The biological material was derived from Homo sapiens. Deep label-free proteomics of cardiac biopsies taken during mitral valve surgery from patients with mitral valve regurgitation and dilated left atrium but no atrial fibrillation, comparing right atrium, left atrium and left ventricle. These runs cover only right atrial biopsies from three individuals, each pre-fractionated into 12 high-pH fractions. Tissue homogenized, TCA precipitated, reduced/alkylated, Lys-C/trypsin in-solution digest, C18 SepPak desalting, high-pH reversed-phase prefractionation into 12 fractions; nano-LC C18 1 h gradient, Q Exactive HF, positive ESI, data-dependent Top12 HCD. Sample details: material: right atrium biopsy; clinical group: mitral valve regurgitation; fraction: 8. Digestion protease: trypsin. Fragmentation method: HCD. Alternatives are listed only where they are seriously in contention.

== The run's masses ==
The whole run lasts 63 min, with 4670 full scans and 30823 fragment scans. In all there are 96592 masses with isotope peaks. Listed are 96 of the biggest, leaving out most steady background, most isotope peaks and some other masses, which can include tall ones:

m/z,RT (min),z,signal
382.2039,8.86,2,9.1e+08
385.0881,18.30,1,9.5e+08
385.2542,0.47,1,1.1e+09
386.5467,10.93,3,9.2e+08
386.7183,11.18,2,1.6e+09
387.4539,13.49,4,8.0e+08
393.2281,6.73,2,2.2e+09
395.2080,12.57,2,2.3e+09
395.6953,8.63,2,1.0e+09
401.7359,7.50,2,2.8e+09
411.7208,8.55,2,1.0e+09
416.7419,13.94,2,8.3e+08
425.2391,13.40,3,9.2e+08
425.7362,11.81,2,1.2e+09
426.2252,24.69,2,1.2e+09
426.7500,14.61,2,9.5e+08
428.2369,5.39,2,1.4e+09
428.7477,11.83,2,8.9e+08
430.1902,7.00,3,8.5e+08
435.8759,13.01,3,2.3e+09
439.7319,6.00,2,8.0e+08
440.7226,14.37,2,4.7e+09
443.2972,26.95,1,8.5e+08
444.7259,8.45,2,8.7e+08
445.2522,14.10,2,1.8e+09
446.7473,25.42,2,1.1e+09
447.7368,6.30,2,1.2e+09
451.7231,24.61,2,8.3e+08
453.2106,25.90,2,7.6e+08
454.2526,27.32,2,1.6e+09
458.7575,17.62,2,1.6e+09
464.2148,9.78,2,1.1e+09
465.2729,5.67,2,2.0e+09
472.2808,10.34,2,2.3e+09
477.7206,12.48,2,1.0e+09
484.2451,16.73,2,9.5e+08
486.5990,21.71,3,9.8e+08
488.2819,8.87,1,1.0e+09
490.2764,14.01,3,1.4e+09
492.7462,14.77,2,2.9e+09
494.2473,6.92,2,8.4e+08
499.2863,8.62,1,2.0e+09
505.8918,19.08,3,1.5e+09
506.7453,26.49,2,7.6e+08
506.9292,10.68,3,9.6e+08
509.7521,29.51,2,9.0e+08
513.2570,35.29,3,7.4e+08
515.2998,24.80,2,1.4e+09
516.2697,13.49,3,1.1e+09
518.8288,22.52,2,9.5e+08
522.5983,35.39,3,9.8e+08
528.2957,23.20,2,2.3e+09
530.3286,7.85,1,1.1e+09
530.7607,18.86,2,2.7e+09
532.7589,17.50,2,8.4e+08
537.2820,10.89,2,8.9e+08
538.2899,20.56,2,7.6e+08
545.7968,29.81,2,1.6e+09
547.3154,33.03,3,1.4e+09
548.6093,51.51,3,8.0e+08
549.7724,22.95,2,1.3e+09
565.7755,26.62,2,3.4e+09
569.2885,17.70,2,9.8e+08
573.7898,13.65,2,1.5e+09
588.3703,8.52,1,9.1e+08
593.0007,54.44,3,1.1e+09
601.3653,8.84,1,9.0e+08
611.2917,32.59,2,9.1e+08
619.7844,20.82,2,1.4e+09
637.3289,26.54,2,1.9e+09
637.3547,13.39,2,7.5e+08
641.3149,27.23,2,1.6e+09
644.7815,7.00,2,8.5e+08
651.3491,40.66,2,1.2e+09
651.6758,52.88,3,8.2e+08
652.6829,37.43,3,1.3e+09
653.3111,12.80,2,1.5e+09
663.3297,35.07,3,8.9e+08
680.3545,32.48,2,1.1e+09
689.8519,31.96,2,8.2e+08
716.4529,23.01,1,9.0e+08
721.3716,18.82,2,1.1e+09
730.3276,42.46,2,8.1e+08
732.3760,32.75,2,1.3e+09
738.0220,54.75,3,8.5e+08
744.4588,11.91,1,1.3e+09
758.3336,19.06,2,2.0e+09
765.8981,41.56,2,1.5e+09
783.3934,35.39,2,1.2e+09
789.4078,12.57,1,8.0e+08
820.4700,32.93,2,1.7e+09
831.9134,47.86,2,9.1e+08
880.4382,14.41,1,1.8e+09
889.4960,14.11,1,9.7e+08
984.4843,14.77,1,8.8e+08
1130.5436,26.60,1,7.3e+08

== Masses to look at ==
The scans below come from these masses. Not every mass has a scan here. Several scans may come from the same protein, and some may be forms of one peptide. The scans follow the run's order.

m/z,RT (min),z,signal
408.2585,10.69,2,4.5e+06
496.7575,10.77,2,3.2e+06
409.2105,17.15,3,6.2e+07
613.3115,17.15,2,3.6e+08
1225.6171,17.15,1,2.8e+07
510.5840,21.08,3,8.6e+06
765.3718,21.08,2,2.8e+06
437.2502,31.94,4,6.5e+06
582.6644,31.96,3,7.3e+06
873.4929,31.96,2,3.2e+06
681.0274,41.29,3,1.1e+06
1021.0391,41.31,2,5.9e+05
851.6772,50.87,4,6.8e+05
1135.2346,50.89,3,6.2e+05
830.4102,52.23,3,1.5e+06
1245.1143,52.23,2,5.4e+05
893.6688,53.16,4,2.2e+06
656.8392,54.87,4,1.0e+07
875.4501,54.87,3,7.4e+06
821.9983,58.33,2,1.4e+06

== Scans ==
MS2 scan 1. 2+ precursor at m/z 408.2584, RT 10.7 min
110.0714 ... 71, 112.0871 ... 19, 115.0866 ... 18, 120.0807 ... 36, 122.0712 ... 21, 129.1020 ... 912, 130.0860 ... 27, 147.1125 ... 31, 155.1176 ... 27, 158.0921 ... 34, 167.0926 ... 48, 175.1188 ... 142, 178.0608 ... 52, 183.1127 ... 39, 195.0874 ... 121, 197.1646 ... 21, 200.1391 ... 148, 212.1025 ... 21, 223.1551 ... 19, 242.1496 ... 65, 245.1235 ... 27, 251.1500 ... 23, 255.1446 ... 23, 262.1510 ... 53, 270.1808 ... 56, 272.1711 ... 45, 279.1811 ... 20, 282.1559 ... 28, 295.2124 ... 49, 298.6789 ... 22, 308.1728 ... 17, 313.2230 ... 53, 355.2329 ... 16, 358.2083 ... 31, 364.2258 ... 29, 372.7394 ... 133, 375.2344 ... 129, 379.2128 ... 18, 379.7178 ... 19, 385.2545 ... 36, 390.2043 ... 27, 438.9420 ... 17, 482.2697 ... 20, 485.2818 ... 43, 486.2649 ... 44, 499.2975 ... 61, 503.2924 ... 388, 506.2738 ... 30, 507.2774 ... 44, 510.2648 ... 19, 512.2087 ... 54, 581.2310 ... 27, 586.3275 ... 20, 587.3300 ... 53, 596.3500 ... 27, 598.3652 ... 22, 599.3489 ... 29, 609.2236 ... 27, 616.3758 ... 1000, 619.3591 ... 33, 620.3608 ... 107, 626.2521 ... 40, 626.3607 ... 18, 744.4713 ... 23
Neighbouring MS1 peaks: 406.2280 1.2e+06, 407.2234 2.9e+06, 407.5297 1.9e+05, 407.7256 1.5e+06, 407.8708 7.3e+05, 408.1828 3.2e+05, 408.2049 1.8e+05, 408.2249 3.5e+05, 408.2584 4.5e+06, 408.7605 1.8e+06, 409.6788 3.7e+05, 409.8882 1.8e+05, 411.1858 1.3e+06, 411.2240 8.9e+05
Annotation:
175.1188 y1+ +R
262.1510 y2+ +S
375.2344 y3+ +I
503.2924 y4+ +Q
616.3758 y5+ +L
744.4713 y6+ +K
372.7394 y6++
200.1391 b2+ +AK
313.2230 b3+ +L
158.0921 y1-NH3+
245.1235 y2-NH3+
358.2083 y3-NH3+
485.2818 y4-H2O+
486.2649 y4-NH3+
598.3652 y5-H2O+
599.3489 y5-NH3+
364.2258 y6-NH3++
183.1127 b2-NH3+
295.2124 b3-H2O+
242.1496 internal LQ
355.2329 internal LQI
112.0871 imm(R-NH3)
Candidates, best first:
1) AKLQISR [0.99]
Protein: Spectrin beta chain, erythrocytic (SPTB, P11277)

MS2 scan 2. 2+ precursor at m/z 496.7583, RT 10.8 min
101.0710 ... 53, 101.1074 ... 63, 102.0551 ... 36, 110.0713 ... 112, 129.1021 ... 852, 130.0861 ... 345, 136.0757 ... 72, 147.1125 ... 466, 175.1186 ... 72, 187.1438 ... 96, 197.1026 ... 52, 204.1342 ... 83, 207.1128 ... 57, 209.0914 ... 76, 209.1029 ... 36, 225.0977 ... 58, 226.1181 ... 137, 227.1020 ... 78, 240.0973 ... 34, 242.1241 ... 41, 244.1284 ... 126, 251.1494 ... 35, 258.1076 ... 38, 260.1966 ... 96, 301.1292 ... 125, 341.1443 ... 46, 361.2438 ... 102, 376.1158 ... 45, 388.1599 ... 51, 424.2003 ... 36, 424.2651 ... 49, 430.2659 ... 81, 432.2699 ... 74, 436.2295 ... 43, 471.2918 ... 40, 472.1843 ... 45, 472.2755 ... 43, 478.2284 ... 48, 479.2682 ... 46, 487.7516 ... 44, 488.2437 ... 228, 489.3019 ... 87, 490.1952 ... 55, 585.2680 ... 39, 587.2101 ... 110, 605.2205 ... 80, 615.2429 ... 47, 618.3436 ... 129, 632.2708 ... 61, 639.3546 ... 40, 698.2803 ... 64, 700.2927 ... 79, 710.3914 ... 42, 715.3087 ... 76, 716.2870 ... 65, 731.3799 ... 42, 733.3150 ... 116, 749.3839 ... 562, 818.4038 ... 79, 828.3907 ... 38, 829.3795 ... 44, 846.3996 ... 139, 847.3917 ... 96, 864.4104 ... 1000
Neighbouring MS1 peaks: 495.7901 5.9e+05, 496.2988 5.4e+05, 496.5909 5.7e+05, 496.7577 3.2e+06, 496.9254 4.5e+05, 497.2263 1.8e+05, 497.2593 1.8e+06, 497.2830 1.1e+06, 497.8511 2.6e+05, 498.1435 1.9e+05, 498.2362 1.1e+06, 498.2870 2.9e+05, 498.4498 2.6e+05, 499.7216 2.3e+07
Annotation:
147.1125 y1+ +K
260.1966 y2+ +I
361.2438 y3+ +T
489.3019 y4+ +Q
618.3436 y5+ +E
749.3839 y6+ +M
864.4104 y7+ +N[+0.9840]
244.1284 b2+ +KN[+0.9840]
632.2708 b5+ +MEQ
733.3150 b6+ +T
846.3996 b7+ +I
129.1021 y1-H2O+
130.0861 y1-NH3+
471.2918 y4-H2O+
472.2755 y4-NH3+
731.3799 y6-H2O+
847.3917 y7-NH3+
424.2003 y7-NH3++
226.1181 b2-H2O+
227.1020 b2-NH3+
615.2429 b5-NH3+
715.3087 b6-H2O+
716.2870 b6-NH3+
828.3907 b7-H2O+
829.3795 b7-NH3+
101.1074 a1+
818.4038 a7+
487.7516 prec-H2O++
488.2437 prec-NH3++
240.0973 internal EQ-H2O
258.1076 internal EQ
376.1158 internal N[+0.9840]ME
490.1952 internal MEQT
101.0710 imm(Q)
102.0551 imm(E)
Candidates, best first:
1) KN[+0.9840]MEQTIK [0.99]
Protein: Myosin-6 (MYH6, P13533) (or a close relative)

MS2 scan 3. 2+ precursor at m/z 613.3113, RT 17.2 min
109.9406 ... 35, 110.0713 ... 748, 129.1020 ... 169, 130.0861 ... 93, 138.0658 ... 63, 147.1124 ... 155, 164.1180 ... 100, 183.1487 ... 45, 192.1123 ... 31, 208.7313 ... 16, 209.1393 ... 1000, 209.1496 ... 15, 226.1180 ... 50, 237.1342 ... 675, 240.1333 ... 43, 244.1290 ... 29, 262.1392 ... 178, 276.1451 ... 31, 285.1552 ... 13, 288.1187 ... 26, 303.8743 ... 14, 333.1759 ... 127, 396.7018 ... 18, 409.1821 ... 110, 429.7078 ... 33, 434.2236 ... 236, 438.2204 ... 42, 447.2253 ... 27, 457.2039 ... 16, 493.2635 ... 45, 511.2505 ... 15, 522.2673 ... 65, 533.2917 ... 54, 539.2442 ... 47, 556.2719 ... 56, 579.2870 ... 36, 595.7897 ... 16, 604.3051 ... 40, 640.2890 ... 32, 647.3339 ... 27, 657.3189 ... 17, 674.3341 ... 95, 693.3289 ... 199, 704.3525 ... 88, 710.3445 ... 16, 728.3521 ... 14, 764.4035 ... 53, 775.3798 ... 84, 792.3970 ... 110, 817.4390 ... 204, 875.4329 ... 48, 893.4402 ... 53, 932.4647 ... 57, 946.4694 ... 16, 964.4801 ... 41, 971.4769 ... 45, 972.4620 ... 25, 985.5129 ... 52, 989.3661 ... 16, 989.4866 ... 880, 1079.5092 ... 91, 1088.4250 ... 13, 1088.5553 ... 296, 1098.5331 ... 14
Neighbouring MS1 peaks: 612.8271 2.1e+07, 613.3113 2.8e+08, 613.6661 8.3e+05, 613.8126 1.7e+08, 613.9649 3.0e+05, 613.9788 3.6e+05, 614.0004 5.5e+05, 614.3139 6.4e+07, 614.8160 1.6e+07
Annotation:
147.1124 y1+ +K
262.1392 y2+ +D
333.1759 y3+ +A
434.2236 y4+ +T
533.2917 y5+ +V
647.3339 y6+ +N
704.3525 y7+ +G
817.4390 y8+ +L
932.4647 y9+ +D
989.4866 y10+ +G
1088.5553 y11+ +V
237.1342 b2+ +HV
409.1821 b4+ +GD
522.2673 b5+ +L
579.2870 b6+ +G
693.3289 b7+ +N
792.3970 b8+ +V
396.7018 b8++
893.4402 b9+ +T
447.2253 b9++
964.4801 b10+ +A
1079.5092 b11+ +D
129.1020 y1-H2O+
130.0861 y1-NH3+
244.1290 y2-H2O+
971.4769 y10-H2O+
972.4620 y10-NH3+
276.1451 b3-H2O+
875.4329 b9-H2O+
438.2204 b9-H2O++
946.4694 b10-H2O+
209.1393 a2+
764.4035 a8+
604.3051 prec-H2O++
285.1552 internal LGN
288.1187 internal TAD
110.0713 imm(H)
Candidates, best first:
1) HVGDLGNVTADK [0.99]
Protein: Superoxide dismutase [Cu-Zn] (SOD1, P00441)

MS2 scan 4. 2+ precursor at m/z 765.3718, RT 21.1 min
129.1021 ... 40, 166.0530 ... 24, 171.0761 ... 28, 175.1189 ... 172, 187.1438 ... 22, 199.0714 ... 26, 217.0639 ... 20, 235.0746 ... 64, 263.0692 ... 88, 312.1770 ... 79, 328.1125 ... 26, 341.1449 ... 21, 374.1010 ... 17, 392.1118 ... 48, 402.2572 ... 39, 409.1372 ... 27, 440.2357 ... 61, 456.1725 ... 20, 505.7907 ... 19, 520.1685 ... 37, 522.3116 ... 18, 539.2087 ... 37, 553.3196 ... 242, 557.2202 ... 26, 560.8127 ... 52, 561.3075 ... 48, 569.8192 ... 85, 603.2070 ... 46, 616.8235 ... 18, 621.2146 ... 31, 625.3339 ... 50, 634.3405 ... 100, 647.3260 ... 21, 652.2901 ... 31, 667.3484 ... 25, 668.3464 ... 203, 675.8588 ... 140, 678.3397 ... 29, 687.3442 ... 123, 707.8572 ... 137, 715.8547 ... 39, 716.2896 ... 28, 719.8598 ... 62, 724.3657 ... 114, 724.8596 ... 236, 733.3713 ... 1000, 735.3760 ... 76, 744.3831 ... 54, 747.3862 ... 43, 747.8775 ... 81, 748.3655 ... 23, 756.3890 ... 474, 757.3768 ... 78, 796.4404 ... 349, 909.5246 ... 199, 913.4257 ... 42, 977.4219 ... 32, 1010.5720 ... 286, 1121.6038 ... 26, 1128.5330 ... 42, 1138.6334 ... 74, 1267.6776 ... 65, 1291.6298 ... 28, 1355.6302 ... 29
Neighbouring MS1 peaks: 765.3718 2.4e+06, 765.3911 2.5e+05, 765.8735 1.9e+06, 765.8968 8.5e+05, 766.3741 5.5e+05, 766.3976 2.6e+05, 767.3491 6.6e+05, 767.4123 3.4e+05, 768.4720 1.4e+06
Annotation:
175.1189 y1+ +R
312.1770 y2+ +H
440.2357 y3+ +Q
553.3196 y4+ +L
668.3464 y5+ +D
796.4404 y6+ +K
909.5246 y7+ +I
1010.5720 y8+ +T
505.7907 y8++
1138.6334 y9+ +Q
569.8192 y9++
1267.6776 y10+ +E
634.3405 y10++
707.8572 y11++ +M[+15.9949]
263.0692 b2+ +N[+0.9840]M[+15.9949]
392.1118 b3+ +E
520.1685 b4+ +Q
621.2146 b5+ +T
977.4219 b8+ +IKD
1355.6302 b11+ +LQH
1121.6038 y9-NH3+
560.8127 y9-H2O++
561.3075 y9-NH3++
625.3339 y10-H2O++
675.8588 y11-CH4SO++
199.0714 b2-CH4SO+
328.1125 b3-CH4SO+
374.1010 b3-H2O+
456.1725 b4-CH4SO+
557.2202 b5-CH4SO+
603.2070 b5-H2O+
716.2896 b6-H2O+
913.4257 b8-CH4SO+
1291.6298 b11-CH4SO+
235.0746 a2+
733.3713 prec-CH4SO++
Candidates, best first:
1) N[+0.9840]M[+15.9949]EQTIKDLQHR [0.99]
Protein: Myosin-6 (MYH6, P13533) (or a close relative)

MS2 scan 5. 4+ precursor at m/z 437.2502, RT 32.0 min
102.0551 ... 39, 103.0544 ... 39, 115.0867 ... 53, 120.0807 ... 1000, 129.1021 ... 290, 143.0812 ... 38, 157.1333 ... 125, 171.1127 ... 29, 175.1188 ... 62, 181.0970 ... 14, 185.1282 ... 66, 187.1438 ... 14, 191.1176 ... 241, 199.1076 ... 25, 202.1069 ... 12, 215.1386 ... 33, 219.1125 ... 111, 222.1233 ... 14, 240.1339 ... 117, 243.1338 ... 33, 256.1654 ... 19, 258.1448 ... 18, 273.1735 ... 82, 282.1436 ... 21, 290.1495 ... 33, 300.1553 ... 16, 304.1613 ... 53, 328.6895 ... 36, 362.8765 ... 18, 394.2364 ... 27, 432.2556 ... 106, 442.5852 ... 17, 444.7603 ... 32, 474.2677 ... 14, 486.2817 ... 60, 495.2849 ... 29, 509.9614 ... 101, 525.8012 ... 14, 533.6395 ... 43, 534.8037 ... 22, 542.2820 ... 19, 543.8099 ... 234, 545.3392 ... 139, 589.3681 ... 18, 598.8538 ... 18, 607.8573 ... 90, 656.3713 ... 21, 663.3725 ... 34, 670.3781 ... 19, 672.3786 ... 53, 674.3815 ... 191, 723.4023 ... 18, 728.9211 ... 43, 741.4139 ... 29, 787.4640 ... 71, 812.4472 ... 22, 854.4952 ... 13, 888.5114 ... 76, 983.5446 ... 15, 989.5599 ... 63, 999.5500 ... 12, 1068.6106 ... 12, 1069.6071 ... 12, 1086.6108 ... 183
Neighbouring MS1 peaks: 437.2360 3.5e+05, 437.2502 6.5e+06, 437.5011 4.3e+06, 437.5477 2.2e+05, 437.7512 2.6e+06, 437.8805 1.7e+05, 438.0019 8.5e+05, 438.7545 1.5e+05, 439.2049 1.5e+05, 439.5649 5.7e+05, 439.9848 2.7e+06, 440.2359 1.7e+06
Annotation:
175.1188 y1+ +R
304.1613 y2+ +E
432.2556 y3+ +K
545.3392 y4+ +L
273.1735 y4++
674.3815 y5+ +E
787.4640 y6+ +L
394.2364 y6++
888.5114 y7+ +T
444.7603 y7++
989.5599 y8+ +T
495.2849 y8++
1086.6108 y9+ +P
543.8099 y9++
362.8765 y9+++
607.8573 y10++ +K
672.3786 y11++ +E
728.9211 y12++ +L
486.2817 y12+++
509.9614 y13+++ +A
533.6395 y14+++ +A
219.1125 b2+ +FA
290.1495 b3+ +A
656.3713 y5-H2O+
328.6895 y5-H2O++
1068.6106 y9-H2O+
534.8037 y9-H2O++
598.8538 y10-H2O++
663.3725 y11-H2O++
191.1176 a2+
115.0867 internal AA-CO
143.0812 internal AA
157.1333 internal AL-CO
171.1127 internal PT-CO
181.0970 internal PT-H2O
185.1282 internal AL
187.1438 internal TL-CO
199.1076 internal PT
215.1386 internal TL
240.1339 internal EK-H2O
243.1338 internal LE
256.1654 internal AAL
258.1448 internal EK
282.1436 internal PTT-H2O
300.1553 internal PTT
542.2820 internal PTTLE
102.0551 imm(E)
120.0807 imm(F)
1069.6071 y9-H2O+ isotope
Candidates, best first:
1) FAALEKPTTLELKER [0.99]
Protein: Spectrin beta chain, erythrocytic (SPTB, P11277)

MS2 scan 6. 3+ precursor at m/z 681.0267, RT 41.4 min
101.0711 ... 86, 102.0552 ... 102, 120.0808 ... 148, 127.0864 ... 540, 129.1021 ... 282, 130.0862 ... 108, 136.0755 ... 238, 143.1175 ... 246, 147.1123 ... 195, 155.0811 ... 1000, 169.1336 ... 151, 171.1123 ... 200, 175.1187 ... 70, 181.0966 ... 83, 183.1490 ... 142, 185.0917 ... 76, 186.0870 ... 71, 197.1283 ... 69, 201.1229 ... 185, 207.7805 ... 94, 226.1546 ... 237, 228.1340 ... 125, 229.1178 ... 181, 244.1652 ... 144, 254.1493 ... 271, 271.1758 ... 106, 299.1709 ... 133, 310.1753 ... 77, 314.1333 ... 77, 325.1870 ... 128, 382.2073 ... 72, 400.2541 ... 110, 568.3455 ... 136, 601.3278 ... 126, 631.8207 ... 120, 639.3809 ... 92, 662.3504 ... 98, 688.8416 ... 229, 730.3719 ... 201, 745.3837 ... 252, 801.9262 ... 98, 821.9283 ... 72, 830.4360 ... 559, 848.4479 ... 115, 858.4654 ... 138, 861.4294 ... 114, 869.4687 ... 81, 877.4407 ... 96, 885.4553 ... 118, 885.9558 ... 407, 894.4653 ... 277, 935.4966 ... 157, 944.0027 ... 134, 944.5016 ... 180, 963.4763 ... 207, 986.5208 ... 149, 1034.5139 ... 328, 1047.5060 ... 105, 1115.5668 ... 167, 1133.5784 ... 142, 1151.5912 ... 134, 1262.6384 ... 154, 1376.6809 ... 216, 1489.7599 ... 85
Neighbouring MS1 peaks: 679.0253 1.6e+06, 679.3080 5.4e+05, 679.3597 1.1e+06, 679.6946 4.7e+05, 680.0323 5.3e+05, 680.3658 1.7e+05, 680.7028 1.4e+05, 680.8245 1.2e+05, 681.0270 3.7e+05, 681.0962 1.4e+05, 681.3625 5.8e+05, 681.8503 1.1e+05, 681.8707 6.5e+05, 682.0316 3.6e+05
Annotation:
147.1123 y1+ +K
400.2541 y4+ +GPV
601.3278 y6+ +SN
730.3719 y7+ +E
858.4654 y8+ +K
986.5208 y9+ +Q
1115.5668 y10+ +E
1262.6384 y11+ +F
631.8207 y11++
1376.6809 y12+ +N
688.8416 y12++
1489.7599 y13+ +I
745.3837 y13++
801.9262 y14++ +I
830.4360 y15++ +G
894.4653 y16++ +Q
944.0027 y17++ +V
155.0811 b2+ +GP
254.1493 b3+ +V
382.2073 b4+ +Q
129.1021 y1-H2O+
130.0862 y1-NH3+
821.9283 y15-NH3++
885.4553 y16-H2O++
885.9558 y16-NH3++
127.0864 a2+
226.1546 a3+
143.1175 internal GI-CO
169.1336 internal PV-CO
171.1123 internal GI
186.0870 internal QG
197.1283 internal PV
228.1340 internal VQ
299.1709 internal QGI
325.1870 internal PVQ
101.0711 imm(Q)
102.0552 imm(E)
120.0808 imm(F)
944.5016 y17++ isotope
Candidates, best first:
1) GPVQGIINFEQKESNGPVK [0.98]
Protein: Superoxide dismutase [Cu-Zn] (SOD1, P00441)

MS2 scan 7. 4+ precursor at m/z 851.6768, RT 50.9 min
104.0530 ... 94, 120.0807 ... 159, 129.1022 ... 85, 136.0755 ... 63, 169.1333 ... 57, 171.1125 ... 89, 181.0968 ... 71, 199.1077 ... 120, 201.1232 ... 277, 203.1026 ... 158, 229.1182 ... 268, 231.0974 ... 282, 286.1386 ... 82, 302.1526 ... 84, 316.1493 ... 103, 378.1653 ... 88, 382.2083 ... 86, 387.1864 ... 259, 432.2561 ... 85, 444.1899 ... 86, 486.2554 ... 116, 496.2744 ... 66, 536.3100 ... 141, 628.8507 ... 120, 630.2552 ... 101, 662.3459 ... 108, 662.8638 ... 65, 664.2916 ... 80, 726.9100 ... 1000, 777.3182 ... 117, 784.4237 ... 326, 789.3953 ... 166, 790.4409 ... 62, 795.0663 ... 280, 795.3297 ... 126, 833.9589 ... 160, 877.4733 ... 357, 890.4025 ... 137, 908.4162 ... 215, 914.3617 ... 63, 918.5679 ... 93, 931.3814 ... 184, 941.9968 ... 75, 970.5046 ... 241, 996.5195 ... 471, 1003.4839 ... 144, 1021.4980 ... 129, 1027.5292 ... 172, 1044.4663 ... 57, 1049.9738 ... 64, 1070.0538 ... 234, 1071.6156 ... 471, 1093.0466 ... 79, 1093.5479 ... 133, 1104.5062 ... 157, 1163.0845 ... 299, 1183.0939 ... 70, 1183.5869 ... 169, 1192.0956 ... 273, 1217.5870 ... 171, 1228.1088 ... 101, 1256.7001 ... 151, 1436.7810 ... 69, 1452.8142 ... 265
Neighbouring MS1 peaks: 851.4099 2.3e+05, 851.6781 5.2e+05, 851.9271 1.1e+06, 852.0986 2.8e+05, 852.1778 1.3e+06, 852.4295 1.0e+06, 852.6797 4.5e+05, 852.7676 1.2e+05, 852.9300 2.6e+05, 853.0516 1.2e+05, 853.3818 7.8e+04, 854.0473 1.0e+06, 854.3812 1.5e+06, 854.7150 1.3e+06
Annotation:
432.2561 y3+ +ERK
662.3459 y5+ +TE
790.4409 y6+ +K
1071.6156 y9+ +PAL
536.3100 y9++
1256.7001 y11+ +GQ
628.8507 y11++
1452.8142 y13+ +PV
726.9100 y13++
784.4237 y14++ +D
833.9589 y15++ +V
877.4733 y16++ +S
941.9968 y17++ +E
970.5046 y18++ +G
1027.5292 y19++ +N
1093.0466 y20++ +M
1192.0956 y22++ +PT
795.0663 y22+++
231.0974 b2+ +TE
378.1653 b3+ +F
664.2916 b6+ +TQG
795.3297 b7+ +M
908.4162 b8+ +I
1021.4980 b9+ +L
129.1022 y1-H2O+
1183.0939 y22-H2O++
1183.5869 y22-NH3++
777.3182 b7-H2O+
890.4025 b8-H2O+
1003.4839 b9-H2O+
203.1026 a2+
171.1125 internal PT-CO
181.0968 internal PT-H2O
199.1077 internal PT
302.1526 internal GMI
316.1493 internal ESV
382.2083 internal PVGQ
444.1899 internal PTMN
630.2552 internal PTMNGE
104.0530 imm(M)
120.0807 imm(F)
1093.5479 y20++ isotope
Candidates, best first:
1) TEFTQGMILPTMNGESVDPVGQPALKTEERK [0.99]
Protein: Activator of 90 kDa heat shock protein ATPase homolog 1 (AHSA1, O95433)

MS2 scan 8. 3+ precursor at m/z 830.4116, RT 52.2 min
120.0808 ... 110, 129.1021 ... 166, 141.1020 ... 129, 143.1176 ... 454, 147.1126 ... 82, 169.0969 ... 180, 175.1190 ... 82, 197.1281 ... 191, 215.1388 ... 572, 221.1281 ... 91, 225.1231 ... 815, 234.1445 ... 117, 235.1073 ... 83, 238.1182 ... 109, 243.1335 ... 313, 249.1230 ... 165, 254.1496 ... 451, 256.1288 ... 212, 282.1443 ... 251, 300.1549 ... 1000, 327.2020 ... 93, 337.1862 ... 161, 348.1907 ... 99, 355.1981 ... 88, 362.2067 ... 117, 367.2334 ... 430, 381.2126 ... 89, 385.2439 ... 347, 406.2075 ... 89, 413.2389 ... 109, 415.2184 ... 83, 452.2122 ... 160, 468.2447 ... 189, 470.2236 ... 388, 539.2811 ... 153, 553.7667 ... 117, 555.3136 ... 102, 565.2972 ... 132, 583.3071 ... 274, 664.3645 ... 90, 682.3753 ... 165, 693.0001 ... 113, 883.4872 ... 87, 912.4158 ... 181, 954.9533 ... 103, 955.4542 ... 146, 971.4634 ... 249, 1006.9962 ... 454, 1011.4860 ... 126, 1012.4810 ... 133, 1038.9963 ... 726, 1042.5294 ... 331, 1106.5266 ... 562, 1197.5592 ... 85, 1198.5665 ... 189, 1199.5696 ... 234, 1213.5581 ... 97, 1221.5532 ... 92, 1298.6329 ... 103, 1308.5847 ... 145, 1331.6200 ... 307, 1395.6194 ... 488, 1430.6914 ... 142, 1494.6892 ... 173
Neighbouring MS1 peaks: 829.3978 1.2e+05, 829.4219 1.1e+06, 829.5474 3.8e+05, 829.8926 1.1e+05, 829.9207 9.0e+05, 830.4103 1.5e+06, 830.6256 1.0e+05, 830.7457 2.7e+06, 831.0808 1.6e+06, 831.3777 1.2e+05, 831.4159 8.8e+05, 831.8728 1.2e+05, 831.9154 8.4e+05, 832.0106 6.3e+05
Annotation:
147.1126 y1+ +K
234.1445 y2+ +S
381.2126 y3+ +F
468.2447 y4+ +S
539.2811 y5+ +A
1106.5266 y10+
553.7667 y10++
1221.5532 y11+ +D
1308.5847 y12+ +S
1395.6194 y13+ +S
1494.6892 y14+ +V
954.9533 y18++
1038.9963 y20++ +PA
243.1335 b2+ +EL
300.1549 b3+ +G
413.2389 b4+ +I
1011.4860 b20++
129.1021 y1-H2O+
1042.5294 y10-CH4SO+
1331.6200 y13-CH4SO+
1430.6914 y14-CH4SO+
1006.9962 y20-CH4SO++
225.1231 b2-H2O+
282.1443 b3-H2O+
215.1388 a2+
385.2439 a4+
141.1020 internal PA-CO
169.0969 internal PA
235.1073 internal SF
238.1182 internal PAS-H2O
256.1288 internal PAS
355.1981 internal PASV
415.2184 internal SVDL
470.2236 internal PASVD
583.3071 internal PASVDL
120.0808 imm(F)
955.4542 y18++ isotope
Candidates, best first:
1) ELGIPASVDLVSSDPSHM[+15.9949]VASFSK [0.99]
Protein: Striatin (STRN, O43815)

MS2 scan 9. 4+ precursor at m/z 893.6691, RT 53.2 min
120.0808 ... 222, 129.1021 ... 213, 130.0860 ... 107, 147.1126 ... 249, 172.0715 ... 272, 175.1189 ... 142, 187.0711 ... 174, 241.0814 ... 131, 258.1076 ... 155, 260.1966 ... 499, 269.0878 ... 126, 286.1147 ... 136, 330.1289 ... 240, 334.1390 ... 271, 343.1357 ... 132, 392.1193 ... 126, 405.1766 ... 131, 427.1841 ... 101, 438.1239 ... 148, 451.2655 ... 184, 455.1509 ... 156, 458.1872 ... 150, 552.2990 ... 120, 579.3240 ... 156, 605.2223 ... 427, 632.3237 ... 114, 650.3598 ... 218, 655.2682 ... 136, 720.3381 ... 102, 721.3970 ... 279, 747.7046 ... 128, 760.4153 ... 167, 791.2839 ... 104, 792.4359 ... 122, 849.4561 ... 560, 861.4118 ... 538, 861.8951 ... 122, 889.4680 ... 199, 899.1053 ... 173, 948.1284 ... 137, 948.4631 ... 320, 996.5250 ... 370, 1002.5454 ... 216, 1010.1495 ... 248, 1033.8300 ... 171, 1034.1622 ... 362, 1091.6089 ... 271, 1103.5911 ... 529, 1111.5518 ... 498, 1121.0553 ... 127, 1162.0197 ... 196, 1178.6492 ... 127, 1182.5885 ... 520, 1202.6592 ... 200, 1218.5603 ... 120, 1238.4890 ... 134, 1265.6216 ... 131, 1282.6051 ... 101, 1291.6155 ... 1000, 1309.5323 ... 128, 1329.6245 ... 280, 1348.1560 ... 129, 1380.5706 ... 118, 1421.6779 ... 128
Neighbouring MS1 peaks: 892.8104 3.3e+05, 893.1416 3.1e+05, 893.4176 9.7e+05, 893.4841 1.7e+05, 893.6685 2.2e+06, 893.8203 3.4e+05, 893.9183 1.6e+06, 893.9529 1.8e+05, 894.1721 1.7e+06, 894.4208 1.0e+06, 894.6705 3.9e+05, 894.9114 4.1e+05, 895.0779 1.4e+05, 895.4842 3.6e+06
Annotation:
147.1126 y1+ +K
260.1966 y2+ +L
632.3237 y5+ +QED
760.4153 y6+ +K
889.4680 y7+ +E
1002.5454 y8+ +L
1103.5911 y9+ +T
552.2990 y9++
1202.6592 y10+ +V
1121.0553 y19++
747.7046 y19+++
1291.6155 y22++ +PED
861.4118 y22+++
1348.1560 y23++ +L
899.1053 y23+++
1421.6779 y24++ +F
948.1284 y24+++
1010.1495 y26+++ +GE
1033.8300 y27+++ +A
172.0715 b2+ +NG
286.1147 b3+ +N
343.1357 b4+ +G
129.1021 y1-H2O+
130.0860 y1-NH3+
1282.6051 y22-H2O++
269.0878 b3-NH3+
455.1509 b5-NH3+
187.0711 internal GE
258.1076 internal QE
334.1390 internal GEF
405.1766 internal AGEF
120.0808 imm(F)
948.4631 y24+++ isotope
1034.1622 y27+++ isotope
Candidates, best first:
1) NGNGEAGEFLPEDFRDGEYEAAVTLEKQEDLK selected as M+1 [0.99]
Protein: Ankyrin repeat domain-containing protein 1 (ANKRD1, Q15327)

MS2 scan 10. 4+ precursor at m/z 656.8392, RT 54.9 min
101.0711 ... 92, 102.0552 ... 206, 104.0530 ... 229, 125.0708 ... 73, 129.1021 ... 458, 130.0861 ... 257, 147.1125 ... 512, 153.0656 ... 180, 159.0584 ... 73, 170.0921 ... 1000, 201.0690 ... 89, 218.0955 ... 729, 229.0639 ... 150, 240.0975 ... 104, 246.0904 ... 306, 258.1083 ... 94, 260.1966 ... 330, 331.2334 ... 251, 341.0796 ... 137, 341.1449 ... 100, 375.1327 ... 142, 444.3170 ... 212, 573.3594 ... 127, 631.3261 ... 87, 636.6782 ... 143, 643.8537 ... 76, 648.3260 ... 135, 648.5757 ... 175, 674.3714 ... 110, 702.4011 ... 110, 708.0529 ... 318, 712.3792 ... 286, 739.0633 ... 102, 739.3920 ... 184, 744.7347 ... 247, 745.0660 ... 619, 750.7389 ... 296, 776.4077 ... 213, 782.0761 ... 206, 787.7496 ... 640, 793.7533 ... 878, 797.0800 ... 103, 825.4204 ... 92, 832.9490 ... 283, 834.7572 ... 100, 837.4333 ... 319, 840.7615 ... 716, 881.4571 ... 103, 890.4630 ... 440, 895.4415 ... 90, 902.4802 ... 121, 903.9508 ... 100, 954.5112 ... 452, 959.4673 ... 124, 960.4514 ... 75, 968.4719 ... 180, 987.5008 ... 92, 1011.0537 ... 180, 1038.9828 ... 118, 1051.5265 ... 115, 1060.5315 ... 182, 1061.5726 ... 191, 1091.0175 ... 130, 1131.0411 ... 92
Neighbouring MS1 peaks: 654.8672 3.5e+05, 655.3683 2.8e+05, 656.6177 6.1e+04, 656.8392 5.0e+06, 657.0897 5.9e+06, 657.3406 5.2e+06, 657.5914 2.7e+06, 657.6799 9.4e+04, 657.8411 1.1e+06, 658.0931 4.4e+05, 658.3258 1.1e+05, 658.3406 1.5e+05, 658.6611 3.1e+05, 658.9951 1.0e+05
Annotation:
147.1125 y1+ +K
260.1966 y2+ +L
331.2334 y3+ +A
444.3170 y4+ +I
573.3594 y5+ +Q[+0.9840]
702.4011 y6+ +E
902.4802 y8+ +EA
643.8537 y11++ +RLD
712.3792 y12++ +H
776.4077 y13++ +Q
832.9490 y14++ +L
890.4630 y15++ +D
954.5112 y16++ +K
636.6782 y16+++
1011.0537 y17++ +I
674.3714 y17+++
1061.5726 y18++ +T
708.0529 y18+++
750.7389 y19+++ +Q
793.7533 y20+++ +E
837.4333 y21+++ +M
246.0904 b2+ +NM
375.1327 b3+ +E
960.4514 b8+
1091.0175 b18++
129.1021 y1-H2O+
130.0861 y1-NH3+
881.4571 y15-H2O++
229.0639 b2-NH3+
218.0955 a2+
240.0975 internal EQ-H2O
258.1083 internal EQ
101.0711 imm(Q)
102.0552 imm(E)
104.0530 imm(M)
Candidates, best first:
1) NMEQTIKDLQHRLDEAEQ[+0.9840]IALK [0.99]
Protein: Myosin-6 (MYH6, P13533) (or a close relative)

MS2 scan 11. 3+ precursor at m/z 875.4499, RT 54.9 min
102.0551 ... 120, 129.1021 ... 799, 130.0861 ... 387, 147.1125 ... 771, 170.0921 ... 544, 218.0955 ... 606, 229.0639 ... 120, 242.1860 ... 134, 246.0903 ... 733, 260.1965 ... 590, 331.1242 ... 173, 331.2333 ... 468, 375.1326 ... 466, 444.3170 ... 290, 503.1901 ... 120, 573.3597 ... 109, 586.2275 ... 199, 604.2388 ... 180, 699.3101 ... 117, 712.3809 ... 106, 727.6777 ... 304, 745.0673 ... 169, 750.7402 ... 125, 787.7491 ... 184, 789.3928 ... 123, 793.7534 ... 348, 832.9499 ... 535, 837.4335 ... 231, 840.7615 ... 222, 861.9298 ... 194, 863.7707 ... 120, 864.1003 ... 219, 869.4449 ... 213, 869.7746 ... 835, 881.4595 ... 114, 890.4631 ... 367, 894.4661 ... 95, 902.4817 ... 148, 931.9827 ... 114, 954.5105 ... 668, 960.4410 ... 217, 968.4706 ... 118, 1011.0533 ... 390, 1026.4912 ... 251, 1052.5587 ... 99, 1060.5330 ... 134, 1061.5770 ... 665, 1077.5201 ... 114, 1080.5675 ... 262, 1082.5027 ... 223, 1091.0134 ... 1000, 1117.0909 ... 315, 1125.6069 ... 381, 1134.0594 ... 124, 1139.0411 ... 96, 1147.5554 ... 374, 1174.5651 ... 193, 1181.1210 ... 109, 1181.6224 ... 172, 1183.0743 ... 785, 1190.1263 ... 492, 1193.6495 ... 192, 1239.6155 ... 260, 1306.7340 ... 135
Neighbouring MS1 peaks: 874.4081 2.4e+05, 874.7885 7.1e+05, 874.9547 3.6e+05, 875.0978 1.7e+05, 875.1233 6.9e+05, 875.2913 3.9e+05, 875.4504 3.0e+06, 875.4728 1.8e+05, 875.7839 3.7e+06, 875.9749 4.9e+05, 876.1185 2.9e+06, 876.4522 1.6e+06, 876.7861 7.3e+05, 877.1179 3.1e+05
Same neutral mass as scan 10, at another charge and at about the same time. The peaks in common include scan 10's y14++, y15++, y16++, y17++, y18++, y19+++, y20+++ and y21+++.
Annotation:
147.1125 y1+ +K
260.1965 y2+ +L
331.2333 y3+ +A
444.3170 y4+ +I
573.3597 y5+ +Q[+0.9840]
902.4817 y8+ +EAE
712.3809 y12++
832.9499 y14++ +LQ
890.4631 y15++ +D
954.5105 y16++ +K
1011.0533 y17++ +I
1061.5770 y18++ +T
1125.6069 y19++ +Q
750.7402 y19+++
1190.1263 y20++ +E
793.7534 y20+++
837.4335 y21+++ +M
246.0903 b2+ +NM
375.1326 b3+ +E
503.1901 b4+ +Q
604.2388 b5+ +T
960.4410 b8+ +IKD
861.9298 b14++
1026.4912 b17++ +EAE
1091.0134 b18++ +Q[+0.9840]
1147.5554 b19++ +I
1183.0743 b20++ +A
1239.6155 b21++ +L
129.1021 y1-H2O+
130.0861 y1-NH3+
242.1860 y2-H2O+
881.4595 y15-H2O++
1117.0909 y19-NH3++
1181.1210 y20-H2O++
1181.6224 y20-NH3++
229.0639 b2-NH3+
586.2275 b5-H2O+
699.3101 b6-H2O+
1082.5027 b18-NH3++
1139.0411 b19-NH3++
1174.5651 b20-NH3++
218.0955 a2+
869.4449 prec-H2O+++
869.7746 prec-NH3+++
102.0551 imm(E)
Candidates, best first:
1) NMEQTIKDLQHRLDEAEQ[+0.9840]IALK [0.99]
Protein: Myosin-6 (MYH6, P13533) (or a close relative)

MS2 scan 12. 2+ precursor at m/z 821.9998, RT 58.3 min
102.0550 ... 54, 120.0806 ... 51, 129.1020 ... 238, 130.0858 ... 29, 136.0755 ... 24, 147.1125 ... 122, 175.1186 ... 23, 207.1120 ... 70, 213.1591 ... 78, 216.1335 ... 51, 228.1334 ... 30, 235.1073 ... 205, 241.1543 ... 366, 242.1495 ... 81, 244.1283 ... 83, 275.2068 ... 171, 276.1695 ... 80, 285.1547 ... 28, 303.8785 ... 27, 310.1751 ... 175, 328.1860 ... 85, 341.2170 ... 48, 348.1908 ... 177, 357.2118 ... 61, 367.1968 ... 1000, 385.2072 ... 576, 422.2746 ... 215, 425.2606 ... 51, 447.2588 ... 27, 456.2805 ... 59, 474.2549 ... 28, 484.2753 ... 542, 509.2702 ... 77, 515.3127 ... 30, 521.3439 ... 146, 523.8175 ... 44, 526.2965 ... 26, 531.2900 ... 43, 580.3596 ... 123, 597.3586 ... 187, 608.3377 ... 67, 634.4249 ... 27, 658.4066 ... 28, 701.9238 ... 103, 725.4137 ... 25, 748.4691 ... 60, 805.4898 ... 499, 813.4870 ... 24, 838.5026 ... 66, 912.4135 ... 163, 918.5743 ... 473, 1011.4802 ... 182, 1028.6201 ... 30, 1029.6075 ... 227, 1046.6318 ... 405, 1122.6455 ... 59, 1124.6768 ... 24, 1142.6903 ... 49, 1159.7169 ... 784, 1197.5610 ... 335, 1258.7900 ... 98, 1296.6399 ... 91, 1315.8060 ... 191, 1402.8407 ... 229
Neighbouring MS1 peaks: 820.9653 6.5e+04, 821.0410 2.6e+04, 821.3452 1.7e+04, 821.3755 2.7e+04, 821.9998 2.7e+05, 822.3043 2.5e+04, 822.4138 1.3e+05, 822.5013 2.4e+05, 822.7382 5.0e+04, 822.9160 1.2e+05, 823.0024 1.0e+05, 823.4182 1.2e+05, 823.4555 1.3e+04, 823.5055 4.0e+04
Annotation:
147.1125 y1+ +K
275.2068 y2+ +K
422.2746 y3+ +F
521.3439 y4+ +V
634.4249 y5+ +I
748.4691 y6+ +N
805.4898 y7+ +G
918.5743 y8+ +L
1046.6318 y9+ +Q
523.8175 y9++
1159.7169 y10+ +L
580.3596 y10++
1258.7900 y11+ +V
1315.8060 y12+ +G
658.4066 y12++
1402.8407 y13+ +S
701.9238 y13++
241.1543 b2+ +[+27.9949]-VI
328.1860 b3+ +S
385.2072 b4+ +G
484.2753 b5+ +V
597.3586 b6+ +L
725.4137 b7+ +Q
838.5026 b8+ +L
1122.6455 b11+ +GNI
129.1020 y1-H2O+
130.0858 y1-NH3+
1029.6075 y9-NH3+
1142.6903 y10-NH3+
310.1751 b3-H2O+
367.1968 b4-H2O+
213.1591 a2+
357.2118 a4+
456.2805 a5+
813.4870 prec-NH3++
228.1334 internal NI
242.1495 internal LQ
244.1283 internal SGV
276.1695 internal FK
285.1547 internal LGN
341.2170 internal VLQ
120.0806 imm(F)
Candidates, best first:
1) [+27.9949]-VISGVLQLGNIVFKK [0.90]
Protein: Myosin-9 (MYH9, P35579)

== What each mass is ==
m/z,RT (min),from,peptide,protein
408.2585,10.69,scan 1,AKLQISR,SPTB
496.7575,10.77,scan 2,KN[+0.9840]MEQTIK,MYH6 (or a close relative)
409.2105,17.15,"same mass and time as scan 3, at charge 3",HVGDLGNVTADK,SOD1
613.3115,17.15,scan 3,HVGDLGNVTADK,SOD1
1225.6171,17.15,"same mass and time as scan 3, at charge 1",HVGDLGNVTADK,SOD1
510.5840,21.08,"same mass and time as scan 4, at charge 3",N[+0.9840]M[+15.9949]EQTIKDLQHR,MYH6 (or a close relative)
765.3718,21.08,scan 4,N[+0.9840]M[+15.9949]EQTIKDLQHR,MYH6 (or a close relative)
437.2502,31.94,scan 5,FAALEKPTTLELKER,SPTB
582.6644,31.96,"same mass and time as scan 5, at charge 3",FAALEKPTTLELKER,SPTB
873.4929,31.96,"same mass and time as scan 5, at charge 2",FAALEKPTTLELKER,SPTB
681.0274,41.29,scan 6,GPVQGIINFEQKESNGPVK,SOD1
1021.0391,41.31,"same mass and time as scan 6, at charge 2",GPVQGIINFEQKESNGPVK,SOD1
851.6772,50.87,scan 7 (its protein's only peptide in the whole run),TEFTQGMILPTMNGESVDPVGQPALKTEERK,AHSA1 (rests on one peptide)
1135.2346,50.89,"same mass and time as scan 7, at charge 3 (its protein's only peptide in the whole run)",TEFTQGMILPTMNGESVDPVGQPALKTEERK,AHSA1 (rests on one peptide)
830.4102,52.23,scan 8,ELGIPASVDLVSSDPSHM[+15.9949]VASFSK,STRN
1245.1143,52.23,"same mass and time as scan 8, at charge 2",ELGIPASVDLVSSDPSHM[+15.9949]VASFSK,STRN
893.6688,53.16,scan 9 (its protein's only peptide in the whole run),NGNGEAGEFLPEDFRDGEYEAAVTLEKQEDLK selected as M+1,ANKRD1 (rests on one peptide)
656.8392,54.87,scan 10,NMEQTIKDLQHRLDEAEQ[+0.9840]IALK,MYH6 (or a close relative)
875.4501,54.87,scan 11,NMEQTIKDLQHRLDEAEQ[+0.9840]IALK,MYH6 (or a close relative)
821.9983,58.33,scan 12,[+27.9949]-VISGVLQLGNIVFKK,MYH9

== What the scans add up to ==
- Scans 1 and 5: 2 peptides of Spectrin beta chain, erythrocytic (SPTB, P11277). These scans cover residues 1479-1485 and 2065-2079 of its 2137 residues.
- Scans 2, 4, 10 and 11: 3 peptides of Myosin-6 (MYH6, P13533). These scans cover residues 1786-1808 of its 1939 residues. Each could also come from a close relative.
- Scans 3 and 6: 2 peptides of Superoxide dismutase [Cu-Zn] (SOD1, P00441). These scans cover residues 13-31 and 81-92 of its 154 residues.